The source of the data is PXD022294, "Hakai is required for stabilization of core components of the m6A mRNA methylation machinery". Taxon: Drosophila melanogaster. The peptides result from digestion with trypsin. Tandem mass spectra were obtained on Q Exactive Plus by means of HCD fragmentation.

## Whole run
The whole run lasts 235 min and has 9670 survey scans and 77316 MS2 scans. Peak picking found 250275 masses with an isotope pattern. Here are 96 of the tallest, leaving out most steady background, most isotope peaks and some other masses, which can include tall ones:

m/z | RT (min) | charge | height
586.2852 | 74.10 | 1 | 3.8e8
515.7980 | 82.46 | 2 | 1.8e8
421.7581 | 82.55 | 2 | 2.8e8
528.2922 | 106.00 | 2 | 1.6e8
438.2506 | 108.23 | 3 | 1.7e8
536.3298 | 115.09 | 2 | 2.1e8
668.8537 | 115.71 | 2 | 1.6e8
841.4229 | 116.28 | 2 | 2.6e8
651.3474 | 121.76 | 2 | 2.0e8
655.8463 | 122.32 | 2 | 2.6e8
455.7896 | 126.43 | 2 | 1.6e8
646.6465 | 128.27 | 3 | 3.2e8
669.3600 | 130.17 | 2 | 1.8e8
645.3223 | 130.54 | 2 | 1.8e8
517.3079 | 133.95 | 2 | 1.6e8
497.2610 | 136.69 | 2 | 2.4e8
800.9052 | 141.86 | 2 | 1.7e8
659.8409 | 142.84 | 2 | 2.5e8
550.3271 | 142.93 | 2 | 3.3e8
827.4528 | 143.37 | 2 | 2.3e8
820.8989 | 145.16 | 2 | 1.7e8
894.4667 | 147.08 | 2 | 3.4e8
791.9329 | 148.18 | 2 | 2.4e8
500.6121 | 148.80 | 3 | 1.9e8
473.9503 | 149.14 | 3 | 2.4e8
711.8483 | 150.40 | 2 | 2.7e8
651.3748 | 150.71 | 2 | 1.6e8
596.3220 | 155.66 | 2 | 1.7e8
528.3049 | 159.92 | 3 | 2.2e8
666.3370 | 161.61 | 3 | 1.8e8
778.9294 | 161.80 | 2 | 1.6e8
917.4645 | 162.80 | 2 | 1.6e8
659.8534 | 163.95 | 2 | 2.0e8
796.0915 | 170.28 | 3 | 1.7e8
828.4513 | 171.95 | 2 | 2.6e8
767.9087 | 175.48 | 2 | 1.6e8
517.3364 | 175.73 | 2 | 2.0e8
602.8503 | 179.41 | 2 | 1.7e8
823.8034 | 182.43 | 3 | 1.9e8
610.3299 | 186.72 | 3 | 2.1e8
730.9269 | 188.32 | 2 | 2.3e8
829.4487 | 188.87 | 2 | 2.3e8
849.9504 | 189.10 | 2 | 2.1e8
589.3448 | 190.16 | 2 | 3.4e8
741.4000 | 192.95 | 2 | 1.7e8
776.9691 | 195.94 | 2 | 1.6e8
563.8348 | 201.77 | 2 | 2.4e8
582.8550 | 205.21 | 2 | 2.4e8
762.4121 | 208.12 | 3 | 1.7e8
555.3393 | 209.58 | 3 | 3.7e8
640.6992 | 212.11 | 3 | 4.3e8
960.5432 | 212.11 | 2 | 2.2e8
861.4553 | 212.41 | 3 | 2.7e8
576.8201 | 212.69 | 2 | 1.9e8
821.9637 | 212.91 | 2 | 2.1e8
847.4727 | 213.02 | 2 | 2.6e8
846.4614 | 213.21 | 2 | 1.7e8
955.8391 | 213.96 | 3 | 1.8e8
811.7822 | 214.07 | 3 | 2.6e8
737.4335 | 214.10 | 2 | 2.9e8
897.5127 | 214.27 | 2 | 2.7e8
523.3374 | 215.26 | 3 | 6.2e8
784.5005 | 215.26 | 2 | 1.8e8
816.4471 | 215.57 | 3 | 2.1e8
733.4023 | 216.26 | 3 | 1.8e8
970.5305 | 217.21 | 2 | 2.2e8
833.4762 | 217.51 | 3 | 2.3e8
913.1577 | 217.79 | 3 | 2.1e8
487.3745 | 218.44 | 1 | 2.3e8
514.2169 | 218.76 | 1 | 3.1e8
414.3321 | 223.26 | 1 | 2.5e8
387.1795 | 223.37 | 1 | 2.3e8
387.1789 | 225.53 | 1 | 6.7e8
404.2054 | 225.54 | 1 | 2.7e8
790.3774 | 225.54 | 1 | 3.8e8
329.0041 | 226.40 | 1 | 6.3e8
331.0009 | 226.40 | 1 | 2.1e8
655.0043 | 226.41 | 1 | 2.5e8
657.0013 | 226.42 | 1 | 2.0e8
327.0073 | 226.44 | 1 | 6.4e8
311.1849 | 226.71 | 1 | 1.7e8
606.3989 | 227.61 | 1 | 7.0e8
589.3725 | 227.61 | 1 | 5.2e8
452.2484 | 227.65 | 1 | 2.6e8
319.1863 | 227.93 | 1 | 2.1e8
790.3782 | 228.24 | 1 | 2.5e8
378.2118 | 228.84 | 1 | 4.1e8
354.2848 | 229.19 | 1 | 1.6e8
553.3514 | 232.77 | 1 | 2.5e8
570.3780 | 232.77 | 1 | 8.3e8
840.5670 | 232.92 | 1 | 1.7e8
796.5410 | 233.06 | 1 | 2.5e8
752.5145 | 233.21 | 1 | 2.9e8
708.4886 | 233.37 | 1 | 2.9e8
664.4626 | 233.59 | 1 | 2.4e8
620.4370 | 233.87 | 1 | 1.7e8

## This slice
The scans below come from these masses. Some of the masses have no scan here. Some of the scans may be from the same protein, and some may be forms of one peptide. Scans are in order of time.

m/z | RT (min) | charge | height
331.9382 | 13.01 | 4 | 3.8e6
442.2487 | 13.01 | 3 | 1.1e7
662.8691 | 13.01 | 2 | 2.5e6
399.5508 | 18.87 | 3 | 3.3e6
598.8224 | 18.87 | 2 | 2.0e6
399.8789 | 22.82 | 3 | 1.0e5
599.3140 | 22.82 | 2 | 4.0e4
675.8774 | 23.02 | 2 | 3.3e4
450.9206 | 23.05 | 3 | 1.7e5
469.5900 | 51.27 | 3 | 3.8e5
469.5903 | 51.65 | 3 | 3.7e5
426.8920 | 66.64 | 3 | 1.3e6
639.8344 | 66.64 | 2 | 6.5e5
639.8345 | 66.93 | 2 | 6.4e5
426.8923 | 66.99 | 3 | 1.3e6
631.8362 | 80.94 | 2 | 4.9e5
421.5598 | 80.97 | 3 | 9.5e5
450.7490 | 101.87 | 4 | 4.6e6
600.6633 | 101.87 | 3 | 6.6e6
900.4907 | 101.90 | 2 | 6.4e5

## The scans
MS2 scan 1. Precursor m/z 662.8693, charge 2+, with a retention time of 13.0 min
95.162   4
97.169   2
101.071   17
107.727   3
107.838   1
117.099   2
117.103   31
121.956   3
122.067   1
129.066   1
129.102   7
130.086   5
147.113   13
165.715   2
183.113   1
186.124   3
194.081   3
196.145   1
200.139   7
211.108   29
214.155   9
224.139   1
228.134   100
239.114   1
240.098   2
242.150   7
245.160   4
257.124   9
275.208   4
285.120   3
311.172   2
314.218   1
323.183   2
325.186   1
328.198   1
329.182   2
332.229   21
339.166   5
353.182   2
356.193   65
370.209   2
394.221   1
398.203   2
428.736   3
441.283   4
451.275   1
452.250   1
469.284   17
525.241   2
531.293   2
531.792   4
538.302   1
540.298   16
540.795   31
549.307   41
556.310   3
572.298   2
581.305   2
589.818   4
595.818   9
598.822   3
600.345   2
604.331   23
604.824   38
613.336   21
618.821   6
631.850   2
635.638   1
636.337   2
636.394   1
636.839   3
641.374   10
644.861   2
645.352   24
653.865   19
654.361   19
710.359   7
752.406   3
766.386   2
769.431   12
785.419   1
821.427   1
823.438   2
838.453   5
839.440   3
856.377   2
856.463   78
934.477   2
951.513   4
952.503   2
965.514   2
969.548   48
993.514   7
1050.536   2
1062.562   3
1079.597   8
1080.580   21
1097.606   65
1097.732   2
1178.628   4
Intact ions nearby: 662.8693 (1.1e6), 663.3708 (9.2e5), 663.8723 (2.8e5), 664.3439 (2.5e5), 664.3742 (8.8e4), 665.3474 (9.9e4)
Sequences that fit:
* VQQISQTAHGKK	0.99
Protein: Eukaryotic translation initiation factor 3 subunit A (eIF3a, Q9VN25)
Marked peaks: 147.113 = y1, 275.208 = y2, 332.229 = y3, 641.374 = y6, 769.431 = y7, 428.736 = y8(2+), 969.548 = y9, 1097.606 = y10, 549.307 = y10(2+), 613.336 = y11(2+), 228.134 = b2, 356.193 = b3, 556.310 = b5, 785.419 = b7, 993.514 = b9, 1050.536 = b10, 1178.628 = b11, 589.818 = b11(2+), 129.102 = y1-H2O, 130.086 = y1-NH3, 314.218 = y3-H2O, 451.275 = y4-H2O, 752.406 = y7-NH3, 1079.597 = y10-H2O, 1080.580 = y10-NH3, 540.298 = y10-H2O(2+), 540.795 = y10-NH3(2+), 604.331 = y11-H2O(2+), 604.824 = y11-NH3(2+), 211.108 = b2-NH3, 339.166 = b3-NH3, 452.250 = b4-NH3, 538.302 = b5-H2O, 581.305 = b11-NH3(2+), 200.139 = a2, 328.198 = a3, 965.514 = a9, 653.865 = precursor-H2O(2+), 654.361 = precursor-NH3(2+), 186.124 = int GK, 214.155 = int QI-CO, 242.150 = int QI, 257.124 = int QQ, 311.172 = int QIS-H2O, 323.183 = int HGK, 329.182 = int QIS, 370.209 = int QQI, 394.221 = int AHGK, 101.071 = imm(Q)

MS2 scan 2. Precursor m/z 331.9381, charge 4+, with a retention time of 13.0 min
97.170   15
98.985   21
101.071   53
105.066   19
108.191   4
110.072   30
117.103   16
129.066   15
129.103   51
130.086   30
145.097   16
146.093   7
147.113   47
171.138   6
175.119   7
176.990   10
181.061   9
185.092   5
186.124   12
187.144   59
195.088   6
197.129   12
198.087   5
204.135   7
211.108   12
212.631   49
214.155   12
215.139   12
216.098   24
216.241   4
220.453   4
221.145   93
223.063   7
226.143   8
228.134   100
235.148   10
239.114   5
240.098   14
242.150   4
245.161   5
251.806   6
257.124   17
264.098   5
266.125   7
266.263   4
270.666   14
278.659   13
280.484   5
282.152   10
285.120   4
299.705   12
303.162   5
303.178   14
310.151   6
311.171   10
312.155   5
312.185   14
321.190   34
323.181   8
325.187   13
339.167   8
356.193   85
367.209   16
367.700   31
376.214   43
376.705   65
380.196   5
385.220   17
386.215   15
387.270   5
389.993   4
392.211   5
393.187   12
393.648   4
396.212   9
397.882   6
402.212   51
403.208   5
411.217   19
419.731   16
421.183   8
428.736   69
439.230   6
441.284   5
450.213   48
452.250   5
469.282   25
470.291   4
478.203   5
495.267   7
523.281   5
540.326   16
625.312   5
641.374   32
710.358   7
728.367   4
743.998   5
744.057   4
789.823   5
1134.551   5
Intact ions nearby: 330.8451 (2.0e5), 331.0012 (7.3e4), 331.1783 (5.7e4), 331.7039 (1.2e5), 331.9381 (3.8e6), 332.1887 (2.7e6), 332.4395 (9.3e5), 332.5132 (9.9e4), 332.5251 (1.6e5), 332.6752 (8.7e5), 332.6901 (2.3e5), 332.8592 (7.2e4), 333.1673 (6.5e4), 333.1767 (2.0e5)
Same neutral mass as scan 1, in a different charge state and at about the same time. Recurring here: scan 1's b2, b3, y1, y6 and y8(2+).
Sequences that fit:
* VQQISQTAHGKK	0.99
Protein: Eukaryotic translation initiation factor 3 subunit A (eIF3a, Q9VN25)
Marked peaks: 147.113 = y1, 235.148 = y4(2+), 540.326 = y5, 270.666 = y5(2+), 641.374 = y6, 321.190 = y6(2+), 385.220 = y7(2+), 428.736 = y8(2+), 228.134 = b2, 356.193 = b3, 469.282 = b4, 129.103 = y1-H2O, 130.086 = y1-NH3, 312.185 = y6-H2O(2+), 376.214 = y7-H2O(2+), 376.705 = y7-NH3(2+), 419.731 = y8-H2O(2+), 211.108 = b2-NH3, 339.167 = b3-NH3, 452.250 = b4-NH3, 441.284 = a4, 266.125 = int AHG, 310.151 = int TAH, 323.181 = int HGK, 101.071 = imm(Q), 110.072 = imm(H)

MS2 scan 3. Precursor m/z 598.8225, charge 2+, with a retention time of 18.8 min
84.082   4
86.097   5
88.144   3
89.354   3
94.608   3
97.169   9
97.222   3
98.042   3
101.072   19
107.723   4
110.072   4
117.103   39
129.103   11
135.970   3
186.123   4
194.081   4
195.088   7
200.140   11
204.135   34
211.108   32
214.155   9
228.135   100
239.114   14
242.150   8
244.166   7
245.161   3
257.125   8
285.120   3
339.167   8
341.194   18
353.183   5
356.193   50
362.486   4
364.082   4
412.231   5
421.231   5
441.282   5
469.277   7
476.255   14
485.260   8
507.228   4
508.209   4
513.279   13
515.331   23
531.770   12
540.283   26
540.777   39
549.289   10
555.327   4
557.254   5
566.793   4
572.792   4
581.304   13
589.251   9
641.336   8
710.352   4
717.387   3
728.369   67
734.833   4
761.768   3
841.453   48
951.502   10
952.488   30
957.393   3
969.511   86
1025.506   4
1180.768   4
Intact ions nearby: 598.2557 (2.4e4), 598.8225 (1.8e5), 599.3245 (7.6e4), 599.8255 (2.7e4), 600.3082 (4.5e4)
Relative to scan 2, this peptide measures about 128.09 Da lighter. The peaks in common include scan 2's b2, b3 and b4. Moved by the same mass: scan 2's y5 to 412.231 (y4 here), y6 to 513.279 (y5 here).
Sequences that fit:
* VQQISQTAHGK	0.99
Protein: Eukaryotic translation initiation factor 3 subunit A (eIF3a, Q9VN25)
Marked peaks: 204.135 = y2, 341.194 = y3, 412.231 = y4, 513.279 = y5, 641.336 = y6, 728.369 = y7, 841.453 = y8, 421.231 = y8(2+), 969.511 = y9, 485.260 = y9(2+), 549.289 = y10(2+), 228.135 = b2, 356.193 = b3, 469.277 = b4, 129.103 = y1-H2O, 186.123 = y2-H2O, 710.352 = y7-H2O, 951.502 = y9-H2O, 952.488 = y9-NH3, 476.255 = y9-H2O(2+), 540.283 = y10-H2O(2+), 540.777 = y10-NH3(2+), 211.108 = b2-NH3, 339.167 = b3-NH3, 200.140 = a2, 441.282 = a4, 195.088 = int HG, 214.155 = int QI-CO, 242.150 = int QI, 257.125 = int QQ, 84.082 = imm(K-NH3), 86.097 = imm(L/I), 101.072 = imm(Q), 110.072 = imm(H)

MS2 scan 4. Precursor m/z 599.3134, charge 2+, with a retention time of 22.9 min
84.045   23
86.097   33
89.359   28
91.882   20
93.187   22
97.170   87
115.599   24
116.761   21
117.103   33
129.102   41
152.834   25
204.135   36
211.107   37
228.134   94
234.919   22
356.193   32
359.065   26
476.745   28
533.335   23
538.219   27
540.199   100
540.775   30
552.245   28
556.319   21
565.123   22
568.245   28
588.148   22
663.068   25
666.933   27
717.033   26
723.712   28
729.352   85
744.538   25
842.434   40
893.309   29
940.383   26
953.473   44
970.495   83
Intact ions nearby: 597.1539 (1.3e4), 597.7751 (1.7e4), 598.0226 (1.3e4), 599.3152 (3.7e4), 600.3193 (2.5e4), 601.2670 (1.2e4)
Compared with scan 3, this peptide measures about 0.98 Da heavier. Shared peaks include that scan's b2, b3 and y2. Moved by the same mass: scan 3's y7 to 729.352, y8 to 842.434, y9 to 970.495.
Sequences that fit:
* VQQISQ(deam)TAHGK	0.90
Protein: Eukaryotic translation initiation factor 3 subunit A (eIF3a, Q9VN25)
Marked peaks: 204.135 = y2, 729.352 = y7, 842.434 = y8, 970.495 = y9, 228.134 = b2, 356.193 = b3, 129.102 = y1-H2O, 953.473 = y9-NH3, 476.745 = y9-H2O(2+), 540.775 = y10-H2O(2+), 211.107 = b2-NH3, 84.045 = imm(Q-NH3), 86.097 = imm(L/I)

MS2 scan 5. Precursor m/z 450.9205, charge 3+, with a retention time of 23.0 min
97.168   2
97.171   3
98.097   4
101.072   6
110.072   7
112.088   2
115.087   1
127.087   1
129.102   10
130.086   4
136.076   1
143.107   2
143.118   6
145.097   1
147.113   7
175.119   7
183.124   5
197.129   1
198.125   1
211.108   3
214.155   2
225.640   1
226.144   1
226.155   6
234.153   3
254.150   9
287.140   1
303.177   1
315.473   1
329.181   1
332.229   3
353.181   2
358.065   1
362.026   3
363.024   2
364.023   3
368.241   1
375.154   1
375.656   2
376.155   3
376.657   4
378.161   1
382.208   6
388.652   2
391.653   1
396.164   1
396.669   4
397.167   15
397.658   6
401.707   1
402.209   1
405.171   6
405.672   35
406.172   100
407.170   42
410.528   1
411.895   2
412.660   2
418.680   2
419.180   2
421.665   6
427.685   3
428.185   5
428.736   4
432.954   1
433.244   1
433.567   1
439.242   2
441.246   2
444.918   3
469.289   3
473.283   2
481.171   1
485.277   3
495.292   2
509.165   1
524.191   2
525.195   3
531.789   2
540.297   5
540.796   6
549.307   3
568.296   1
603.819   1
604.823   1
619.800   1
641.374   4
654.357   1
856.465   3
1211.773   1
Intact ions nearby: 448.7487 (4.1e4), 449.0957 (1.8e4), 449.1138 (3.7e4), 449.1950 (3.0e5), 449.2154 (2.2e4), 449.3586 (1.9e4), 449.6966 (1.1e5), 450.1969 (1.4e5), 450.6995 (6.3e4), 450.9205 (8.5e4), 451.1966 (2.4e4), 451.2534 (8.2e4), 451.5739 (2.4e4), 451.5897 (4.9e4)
Against scan 1, the neutral mass is about 26.02 Da heavier. Shared peaks include scan 1's y1, y3, y6, y8(2+) and y10(2+). Moved by the same mass: scan 1's b2 to 254.150, b3 to 382.208.
Sequences that fit:
* (+26)-VQQISQTAHGKK	0.85
* none of these	0.15
Protein: Eukaryotic translation initiation factor 3 subunit A (eIF3a, Q9VN25)
Marked peaks: 147.113 = y1, 332.229 = y3, 469.289 = y4, 641.374 = y6, 856.465 = y8, 428.736 = y8(2+), 485.277 = y9(2+), 549.307 = y10(2+), 254.150 = b2, 382.208 = b3, 495.292 = b4, 129.102 = y1-H2O, 130.086 = y1-NH3, 540.297 = y10-H2O(2+), 540.796 = y10-NH3(2+), 604.823 = y11-NH3(2+), 98.097 = a1, 226.155 = a2, 444.918 = precursor-H2O(3+), 101.072 = imm(Q), 110.072 = imm(H)

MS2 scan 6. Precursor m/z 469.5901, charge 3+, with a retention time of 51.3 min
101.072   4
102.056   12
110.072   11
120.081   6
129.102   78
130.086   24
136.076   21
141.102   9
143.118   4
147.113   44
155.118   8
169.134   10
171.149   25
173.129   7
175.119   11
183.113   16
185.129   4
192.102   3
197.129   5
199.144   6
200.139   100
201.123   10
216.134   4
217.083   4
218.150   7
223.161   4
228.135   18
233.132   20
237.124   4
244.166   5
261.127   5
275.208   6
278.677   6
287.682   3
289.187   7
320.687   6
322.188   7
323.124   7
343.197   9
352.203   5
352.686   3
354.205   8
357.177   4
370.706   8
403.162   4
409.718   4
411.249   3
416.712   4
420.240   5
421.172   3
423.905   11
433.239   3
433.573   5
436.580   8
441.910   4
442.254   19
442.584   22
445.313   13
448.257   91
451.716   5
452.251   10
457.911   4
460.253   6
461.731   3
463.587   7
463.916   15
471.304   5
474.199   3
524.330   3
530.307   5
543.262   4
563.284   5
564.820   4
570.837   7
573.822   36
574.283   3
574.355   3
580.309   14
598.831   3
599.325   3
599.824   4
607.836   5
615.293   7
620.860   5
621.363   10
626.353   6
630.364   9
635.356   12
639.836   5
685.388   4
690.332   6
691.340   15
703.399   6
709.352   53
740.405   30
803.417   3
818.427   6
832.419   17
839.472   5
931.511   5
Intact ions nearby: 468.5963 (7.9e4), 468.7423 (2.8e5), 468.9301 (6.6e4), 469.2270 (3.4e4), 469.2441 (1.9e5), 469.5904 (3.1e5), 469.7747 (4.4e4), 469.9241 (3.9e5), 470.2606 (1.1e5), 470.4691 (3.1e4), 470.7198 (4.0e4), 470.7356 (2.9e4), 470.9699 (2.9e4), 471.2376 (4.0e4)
Sequences that fit:
* M(ox)LSKLDEEGIKK	0.99
Protein: Eukaryotic translation initiation factor 3 subunit A (eIF3a, Q9VN25)
Marked peaks: 147.113 = y1, 275.208 = y2, 445.313 = y4, 223.161 = y4(2+), 574.355 = y5, 287.682 = y5(2+), 703.399 = y6, 352.203 = y6(2+), 818.427 = y7, 409.718 = y7(2+), 931.511 = y8, 530.307 = y9(2+), 573.822 = y10(2+), 630.364 = y11(2+), 261.127 = b2, 352.686 = b6(2+), 129.102 = y1-H2O, 130.086 = y1-NH3, 278.677 = y5-H2O(2+), 685.388 = y6-H2O, 343.197 = y6-H2O(2+), 564.820 = y10-H2O(2+), 621.363 = y11-H2O(2+), 197.129 = b2-CH4SO, 233.132 = a2, 448.257 = precursor-CH4SO(3+), 463.587 = precursor-H2O(3+), 463.916 = precursor-NH3(3+), 102.056 = imm(E)

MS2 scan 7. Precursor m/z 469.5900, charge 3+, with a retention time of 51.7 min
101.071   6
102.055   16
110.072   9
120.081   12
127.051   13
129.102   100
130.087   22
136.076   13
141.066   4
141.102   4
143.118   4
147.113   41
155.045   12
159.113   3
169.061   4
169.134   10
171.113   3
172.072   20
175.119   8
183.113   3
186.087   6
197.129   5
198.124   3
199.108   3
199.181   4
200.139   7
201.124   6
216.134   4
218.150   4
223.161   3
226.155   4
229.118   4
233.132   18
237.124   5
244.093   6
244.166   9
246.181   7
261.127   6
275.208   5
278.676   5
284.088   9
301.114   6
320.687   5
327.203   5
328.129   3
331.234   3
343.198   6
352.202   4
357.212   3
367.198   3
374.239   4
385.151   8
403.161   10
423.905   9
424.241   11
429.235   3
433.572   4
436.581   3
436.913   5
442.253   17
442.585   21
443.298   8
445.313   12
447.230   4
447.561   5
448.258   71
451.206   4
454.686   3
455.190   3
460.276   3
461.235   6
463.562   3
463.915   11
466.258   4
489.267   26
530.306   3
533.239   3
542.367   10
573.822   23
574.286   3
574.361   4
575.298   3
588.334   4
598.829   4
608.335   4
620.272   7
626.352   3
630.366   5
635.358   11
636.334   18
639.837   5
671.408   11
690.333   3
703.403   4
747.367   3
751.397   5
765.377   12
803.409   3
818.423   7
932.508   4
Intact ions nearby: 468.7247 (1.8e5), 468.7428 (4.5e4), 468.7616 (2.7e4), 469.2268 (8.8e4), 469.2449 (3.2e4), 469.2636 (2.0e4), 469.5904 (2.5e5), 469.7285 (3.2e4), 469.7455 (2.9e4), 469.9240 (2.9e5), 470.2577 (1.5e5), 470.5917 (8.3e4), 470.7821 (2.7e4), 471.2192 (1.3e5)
Same precursor as scan 6 and at about the same time. Recurring here: that scan's y4(2+), y5, y6, y6(2+), y7, y9(2+), y10(2+) and y11(2+).
Sequences that fit:
* M(ox)LSKLDEEGIKK	0.99
Protein: Eukaryotic translation initiation factor 3 subunit A (eIF3a, Q9VN25)
Marked peaks: 147.113 = y1, 275.208 = y2, 445.313 = y4, 223.161 = y4(2+), 574.361 = y5, 703.403 = y6, 352.202 = y6(2+), 818.423 = y7, 466.258 = y8(2+), 530.306 = y9(2+), 573.822 = y10(2+), 630.366 = y11(2+), 261.127 = b2, 129.102 = y1-H2O, 130.087 = y1-NH3, 278.676 = y5-H2O(2+), 343.198 = y6-H2O(2+), 197.129 = b2-CH4SO, 233.132 = a2, 448.258 = precursor-CH4SO(3+), 463.915 = precursor-NH3(3+), 357.212 = int KLD, 102.055 = imm(E)

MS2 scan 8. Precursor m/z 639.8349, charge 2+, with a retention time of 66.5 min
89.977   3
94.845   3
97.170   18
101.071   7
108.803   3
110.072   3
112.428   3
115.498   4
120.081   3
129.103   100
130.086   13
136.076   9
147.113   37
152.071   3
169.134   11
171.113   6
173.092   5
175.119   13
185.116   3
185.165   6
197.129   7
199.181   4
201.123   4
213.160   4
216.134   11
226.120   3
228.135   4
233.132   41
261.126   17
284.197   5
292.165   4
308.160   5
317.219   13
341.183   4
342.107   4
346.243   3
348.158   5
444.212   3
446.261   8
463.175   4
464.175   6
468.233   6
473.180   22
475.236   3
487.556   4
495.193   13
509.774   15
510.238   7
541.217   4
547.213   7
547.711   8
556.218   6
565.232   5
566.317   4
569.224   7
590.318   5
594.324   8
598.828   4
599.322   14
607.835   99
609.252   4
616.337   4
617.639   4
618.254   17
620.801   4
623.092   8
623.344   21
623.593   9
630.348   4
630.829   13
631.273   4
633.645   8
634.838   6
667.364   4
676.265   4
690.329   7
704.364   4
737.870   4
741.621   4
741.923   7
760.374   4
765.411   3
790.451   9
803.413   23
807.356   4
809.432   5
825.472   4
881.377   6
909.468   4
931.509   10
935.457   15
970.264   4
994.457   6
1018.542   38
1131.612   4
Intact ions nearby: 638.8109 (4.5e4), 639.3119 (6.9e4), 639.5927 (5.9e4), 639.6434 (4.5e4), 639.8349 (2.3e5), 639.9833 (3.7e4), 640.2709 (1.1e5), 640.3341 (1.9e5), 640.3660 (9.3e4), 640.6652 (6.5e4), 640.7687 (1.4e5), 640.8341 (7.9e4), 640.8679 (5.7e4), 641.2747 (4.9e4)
Relative to scan 7, the neutral mass is about 128.09 Da lighter. Shared peaks include scan 7's b2 and y1. Moved by the same mass, divided by the ion's charge: scan 7's y4 to 317.219 (y3 here), y5 to 446.261 (y4 here), y7 to 690.329 (y6 here), y10(2+) to 509.774 (y9(2+) here), y11(2+) to 566.317 (y10(2+) here).
Sequences that fit:
* M(ox)LSKLDEEGIK	0.99
Protein: Eukaryotic translation initiation factor 3 subunit A (eIF3a, Q9VN25)
Marked peaks: 147.113 = y1, 317.219 = y3, 446.261 = y4, 690.329 = y6, 803.413 = y7, 931.509 = y8, 1018.542 = y9, 509.774 = y9(2+), 566.317 = y10(2+), 261.126 = b2, 348.158 = b3, 704.364 = b6, 510.238 = b9(2+), 129.103 = y1-H2O, 130.086 = y1-NH3, 197.129 = b2-CH4SO, 233.132 = a2, 607.835 = precursor-CH4SO(2+), 630.829 = precursor-H2O(2+)

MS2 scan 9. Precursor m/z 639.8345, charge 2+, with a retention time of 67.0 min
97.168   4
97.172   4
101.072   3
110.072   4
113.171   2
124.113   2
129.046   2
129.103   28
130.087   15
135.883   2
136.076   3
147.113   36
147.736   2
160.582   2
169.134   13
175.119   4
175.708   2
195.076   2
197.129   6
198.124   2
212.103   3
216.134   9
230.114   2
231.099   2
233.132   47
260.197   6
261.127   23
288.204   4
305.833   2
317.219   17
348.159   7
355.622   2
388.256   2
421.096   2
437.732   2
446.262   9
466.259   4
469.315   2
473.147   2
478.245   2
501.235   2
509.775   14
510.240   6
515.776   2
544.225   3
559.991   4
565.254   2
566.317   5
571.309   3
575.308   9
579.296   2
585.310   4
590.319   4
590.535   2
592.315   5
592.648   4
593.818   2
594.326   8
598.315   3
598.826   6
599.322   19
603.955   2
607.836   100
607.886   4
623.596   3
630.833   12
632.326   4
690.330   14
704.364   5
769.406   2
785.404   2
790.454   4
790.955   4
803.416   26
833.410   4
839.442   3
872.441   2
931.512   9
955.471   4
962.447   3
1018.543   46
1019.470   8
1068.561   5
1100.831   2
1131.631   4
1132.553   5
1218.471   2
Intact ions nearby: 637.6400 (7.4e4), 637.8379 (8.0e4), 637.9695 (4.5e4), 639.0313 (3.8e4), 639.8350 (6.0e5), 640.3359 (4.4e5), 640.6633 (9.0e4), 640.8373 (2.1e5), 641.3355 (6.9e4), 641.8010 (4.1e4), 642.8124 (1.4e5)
The same precursor as scan 8 and at about the same time. The peaks in common include that scan's y3, y4, y6, y7, y8, y9, y9(2+) and y10(2+).
Sequences that fit:
* M(ox)LSKLDEEGIK	0.99
Protein: Eukaryotic translation initiation factor 3 subunit A (eIF3a, Q9VN25)
Marked peaks: 147.113 = y1, 260.197 = y2, 317.219 = y3, 446.262 = y4, 575.308 = y5, 690.330 = y6, 803.416 = y7, 931.512 = y8, 466.259 = y8(2+), 1018.543 = y9, 509.775 = y9(2+), 1131.631 = y10, 566.317 = y10(2+), 261.127 = b2, 348.159 = b3, 704.364 = b6, 833.410 = b7, 962.447 = b8, 1019.470 = b9, 510.240 = b9(2+), 1132.553 = b10, 129.103 = y1-H2O, 130.087 = y1-NH3, 785.404 = y7-H2O, 197.129 = b2-CH4SO, 769.406 = b7-CH4SO, 955.471 = b9-CH4SO, 501.235 = b9-H2O(2+), 1068.561 = b10-CH4SO, 233.132 = a2, 607.836 = precursor-CH4SO(2+), 630.833 = precursor-H2O(2+), 198.124 = int SK-H2O, 216.134 = int SK

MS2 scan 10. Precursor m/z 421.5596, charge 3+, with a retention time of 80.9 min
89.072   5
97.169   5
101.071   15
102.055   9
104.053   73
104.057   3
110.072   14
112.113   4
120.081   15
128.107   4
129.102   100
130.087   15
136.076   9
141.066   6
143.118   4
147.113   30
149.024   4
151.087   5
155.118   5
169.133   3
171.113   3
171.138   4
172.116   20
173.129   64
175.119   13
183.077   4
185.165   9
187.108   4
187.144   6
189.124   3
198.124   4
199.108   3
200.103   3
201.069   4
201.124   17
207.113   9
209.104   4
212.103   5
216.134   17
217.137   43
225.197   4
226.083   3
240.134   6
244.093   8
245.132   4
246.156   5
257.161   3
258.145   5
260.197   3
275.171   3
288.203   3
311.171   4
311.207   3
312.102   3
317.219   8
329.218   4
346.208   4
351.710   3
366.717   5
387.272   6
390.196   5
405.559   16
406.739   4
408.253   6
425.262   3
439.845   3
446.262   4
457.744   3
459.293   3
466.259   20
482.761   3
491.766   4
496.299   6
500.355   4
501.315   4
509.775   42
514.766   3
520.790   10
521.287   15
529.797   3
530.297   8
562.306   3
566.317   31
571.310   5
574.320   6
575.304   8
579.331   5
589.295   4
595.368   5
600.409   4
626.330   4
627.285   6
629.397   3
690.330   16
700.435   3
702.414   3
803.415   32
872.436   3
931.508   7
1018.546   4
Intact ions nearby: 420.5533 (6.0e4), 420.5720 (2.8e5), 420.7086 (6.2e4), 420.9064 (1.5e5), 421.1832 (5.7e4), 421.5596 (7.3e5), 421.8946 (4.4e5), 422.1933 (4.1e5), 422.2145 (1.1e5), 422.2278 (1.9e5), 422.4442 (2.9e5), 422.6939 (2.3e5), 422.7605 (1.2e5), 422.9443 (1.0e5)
Relative to scan 9, this peptide measures about 16.00 Da lighter. The peaks in common include scan 9's y5, y6, y7, y8, y8(2+), y9, y9(2+) and y10(2+). Moved by the same mass: that scan's b2 to 245.132.
Sequences that fit:
* MLSKLDEEGIK	0.99
Protein: Eukaryotic translation initiation factor 3 subunit A (eIF3a, Q9VN25)
Marked peaks: 147.113 = y1, 260.197 = y2, 317.219 = y3, 446.262 = y4, 575.304 = y5, 690.330 = y6, 803.415 = y7, 931.508 = y8, 466.259 = y8(2+), 1018.546 = y9, 509.775 = y9(2+), 566.317 = y10(2+), 245.132 = b2, 129.102 = y1-H2O, 130.087 = y1-NH3, 457.744 = y8-NH3(2+), 217.137 = a2, 311.207 = int LSK-H2O, 329.218 = int LSK, 102.055 = imm(E), 104.053 = imm(M)
Probably co-isolated: TVQDLKDLAQK/3 at m/z 420.24, with 201.124 = b2, 275.171 = y2, 346.208 = y3, 459.293 = y4, 574.320 = y5, 702.414 = y6

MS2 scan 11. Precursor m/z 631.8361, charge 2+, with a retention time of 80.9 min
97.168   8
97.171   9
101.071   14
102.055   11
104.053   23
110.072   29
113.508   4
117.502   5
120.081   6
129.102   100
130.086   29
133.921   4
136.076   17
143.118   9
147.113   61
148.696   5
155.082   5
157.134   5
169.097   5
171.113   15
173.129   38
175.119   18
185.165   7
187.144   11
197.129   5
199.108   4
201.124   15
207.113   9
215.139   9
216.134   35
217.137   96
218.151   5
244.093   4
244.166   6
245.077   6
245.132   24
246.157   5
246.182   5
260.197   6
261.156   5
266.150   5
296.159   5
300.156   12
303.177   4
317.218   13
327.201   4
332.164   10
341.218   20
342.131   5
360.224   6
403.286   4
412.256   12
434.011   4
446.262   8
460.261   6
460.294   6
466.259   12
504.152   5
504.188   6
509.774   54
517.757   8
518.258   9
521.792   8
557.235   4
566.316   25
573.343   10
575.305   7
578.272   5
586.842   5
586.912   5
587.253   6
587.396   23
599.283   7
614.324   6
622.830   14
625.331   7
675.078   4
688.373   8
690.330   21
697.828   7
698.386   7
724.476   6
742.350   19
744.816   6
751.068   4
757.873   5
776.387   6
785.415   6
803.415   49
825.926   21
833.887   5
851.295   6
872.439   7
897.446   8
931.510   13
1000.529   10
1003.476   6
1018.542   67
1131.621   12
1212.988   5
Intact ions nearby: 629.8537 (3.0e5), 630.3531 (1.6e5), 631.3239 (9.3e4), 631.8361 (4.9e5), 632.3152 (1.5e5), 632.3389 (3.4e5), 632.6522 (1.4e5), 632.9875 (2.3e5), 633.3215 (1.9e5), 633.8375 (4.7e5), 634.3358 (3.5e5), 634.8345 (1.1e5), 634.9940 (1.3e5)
Same neutral mass as scan 10, at another charge and at about the same time. Recurring here: that scan's y5, y6, y7, y8, y8(2+), y9, y9(2+) and y10(2+).
Sequences that fit:
* MLSKLDEEGIK	0.99
Protein: Eukaryotic translation initiation factor 3 subunit A (eIF3a, Q9VN25)
Marked peaks: 147.113 = y1, 260.197 = y2, 317.218 = y3, 446.262 = y4, 575.305 = y5, 690.330 = y6, 803.415 = y7, 931.510 = y8, 466.259 = y8(2+), 1018.542 = y9, 509.774 = y9(2+), 1131.621 = y10, 566.316 = y10(2+), 245.132 = b2, 332.164 = b3, 460.261 = b4, 573.343 = b5, 688.373 = b6, 1003.476 = b9, 129.102 = y1-H2O, 130.086 = y1-NH3, 1000.529 = y9-H2O, 217.137 = a2, 622.830 = precursor-H2O(2+), 143.118 = int GI-CO, 171.113 = int GI, 173.129 = int LS-CO, 201.124 = int LS, 216.134 = int SK, 245.077 = int DE, 300.156 = int EGI, 102.055 = imm(E), 104.053 = imm(M)

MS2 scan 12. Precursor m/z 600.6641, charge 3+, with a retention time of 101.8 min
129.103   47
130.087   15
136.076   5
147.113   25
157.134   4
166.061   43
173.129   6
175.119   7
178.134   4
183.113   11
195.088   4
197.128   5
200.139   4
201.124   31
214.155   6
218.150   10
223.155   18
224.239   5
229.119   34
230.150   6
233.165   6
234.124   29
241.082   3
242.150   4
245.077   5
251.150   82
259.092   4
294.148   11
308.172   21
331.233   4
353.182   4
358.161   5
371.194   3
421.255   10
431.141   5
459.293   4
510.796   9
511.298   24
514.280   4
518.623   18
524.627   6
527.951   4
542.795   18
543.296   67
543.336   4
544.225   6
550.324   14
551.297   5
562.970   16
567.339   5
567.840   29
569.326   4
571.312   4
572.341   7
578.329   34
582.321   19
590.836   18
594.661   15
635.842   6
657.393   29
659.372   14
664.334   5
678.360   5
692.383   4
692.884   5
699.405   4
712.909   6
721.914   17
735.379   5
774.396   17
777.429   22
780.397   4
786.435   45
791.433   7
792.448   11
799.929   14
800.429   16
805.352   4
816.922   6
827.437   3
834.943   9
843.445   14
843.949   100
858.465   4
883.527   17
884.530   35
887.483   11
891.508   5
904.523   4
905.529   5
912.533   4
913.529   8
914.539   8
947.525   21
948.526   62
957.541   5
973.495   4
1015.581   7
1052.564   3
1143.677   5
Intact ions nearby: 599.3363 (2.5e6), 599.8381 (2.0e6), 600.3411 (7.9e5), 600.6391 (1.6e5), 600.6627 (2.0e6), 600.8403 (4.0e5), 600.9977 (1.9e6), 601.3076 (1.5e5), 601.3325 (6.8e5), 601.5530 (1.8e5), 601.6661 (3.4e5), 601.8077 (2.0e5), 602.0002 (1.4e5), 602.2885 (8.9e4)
Sequences that fit:
* LDEEGIKKLDAEQIAK	0.99
Protein: Eukaryotic translation initiation factor 3 subunit A (eIF3a, Q9VN25)
Marked peaks: 147.113 = y1, 218.150 = y2, 331.233 = y3, 459.293 = y4, 230.150 = y4(2+), 659.372 = y6, 774.396 = y7, 887.483 = y8, 1015.581 = y9, 1143.677 = y10, 572.341 = y10(2+), 657.393 = y12(2+), 721.914 = y13(2+), 786.435 = y14(2+), 524.627 = y14(3+), 843.949 = y15(2+), 562.970 = y15(3+), 229.119 = b2, 358.161 = b3, 544.225 = b5, 571.312 = b10(2+), 735.379 = b13(2+), 827.437 = b15(2+), 129.103 = y1-H2O, 130.087 = y1-NH3, 200.139 = y2-H2O, 712.909 = y13-H2O(2+), 777.429 = y14-H2O(2+), 834.943 = y15-H2O(2+), 201.124 = a2, 594.661 = precursor-H2O(3+), 353.182 = int EQI-H2O, 371.194 = int EQI, 431.141 = int DEEG

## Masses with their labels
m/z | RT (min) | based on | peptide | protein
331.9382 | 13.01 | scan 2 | VQQISQTAHGKK | eIF3a
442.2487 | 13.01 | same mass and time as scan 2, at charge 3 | VQQISQTAHGKK | eIF3a
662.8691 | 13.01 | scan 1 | VQQISQTAHGKK | eIF3a
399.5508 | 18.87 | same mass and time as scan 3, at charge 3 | VQQISQTAHGK | eIF3a
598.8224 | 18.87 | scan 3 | VQQISQTAHGK | eIF3a
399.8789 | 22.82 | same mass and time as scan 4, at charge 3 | VQQISQ(deam)TAHGK | eIF3a
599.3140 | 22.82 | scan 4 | VQQISQ(deam)TAHGK | eIF3a
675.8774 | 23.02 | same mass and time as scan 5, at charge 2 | (+26)-VQQISQTAHGKK | eIF3a
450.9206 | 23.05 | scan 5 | (+26)-VQQISQTAHGKK | eIF3a
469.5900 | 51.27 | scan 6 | M(ox)LSKLDEEGIKK | eIF3a
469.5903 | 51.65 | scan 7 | M(ox)LSKLDEEGIKK | eIF3a
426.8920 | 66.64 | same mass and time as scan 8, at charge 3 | M(ox)LSKLDEEGIK | eIF3a
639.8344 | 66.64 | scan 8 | M(ox)LSKLDEEGIK | eIF3a
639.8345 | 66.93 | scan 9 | M(ox)LSKLDEEGIK | eIF3a
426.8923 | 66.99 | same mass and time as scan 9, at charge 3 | M(ox)LSKLDEEGIK | eIF3a
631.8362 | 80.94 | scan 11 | MLSKLDEEGIK | eIF3a
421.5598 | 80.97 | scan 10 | MLSKLDEEGIK | eIF3a
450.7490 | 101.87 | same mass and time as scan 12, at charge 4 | LDEEGIKKLDAEQIAK | eIF3a
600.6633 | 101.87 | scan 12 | LDEEGIKKLDAEQIAK | eIF3a
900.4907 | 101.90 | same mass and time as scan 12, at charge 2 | LDEEGIKKLDAEQIAK | eIF3a

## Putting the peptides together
- Scans 1, 2, 3, 4, 5, 6, 7, 8, 9, 10, 11 and 12: 5 peptides of Eukaryotic translation initiation factor 3 subunit A (eIF3a, Q9VN25). These scans cover residues 643-674 of its 1140 residues.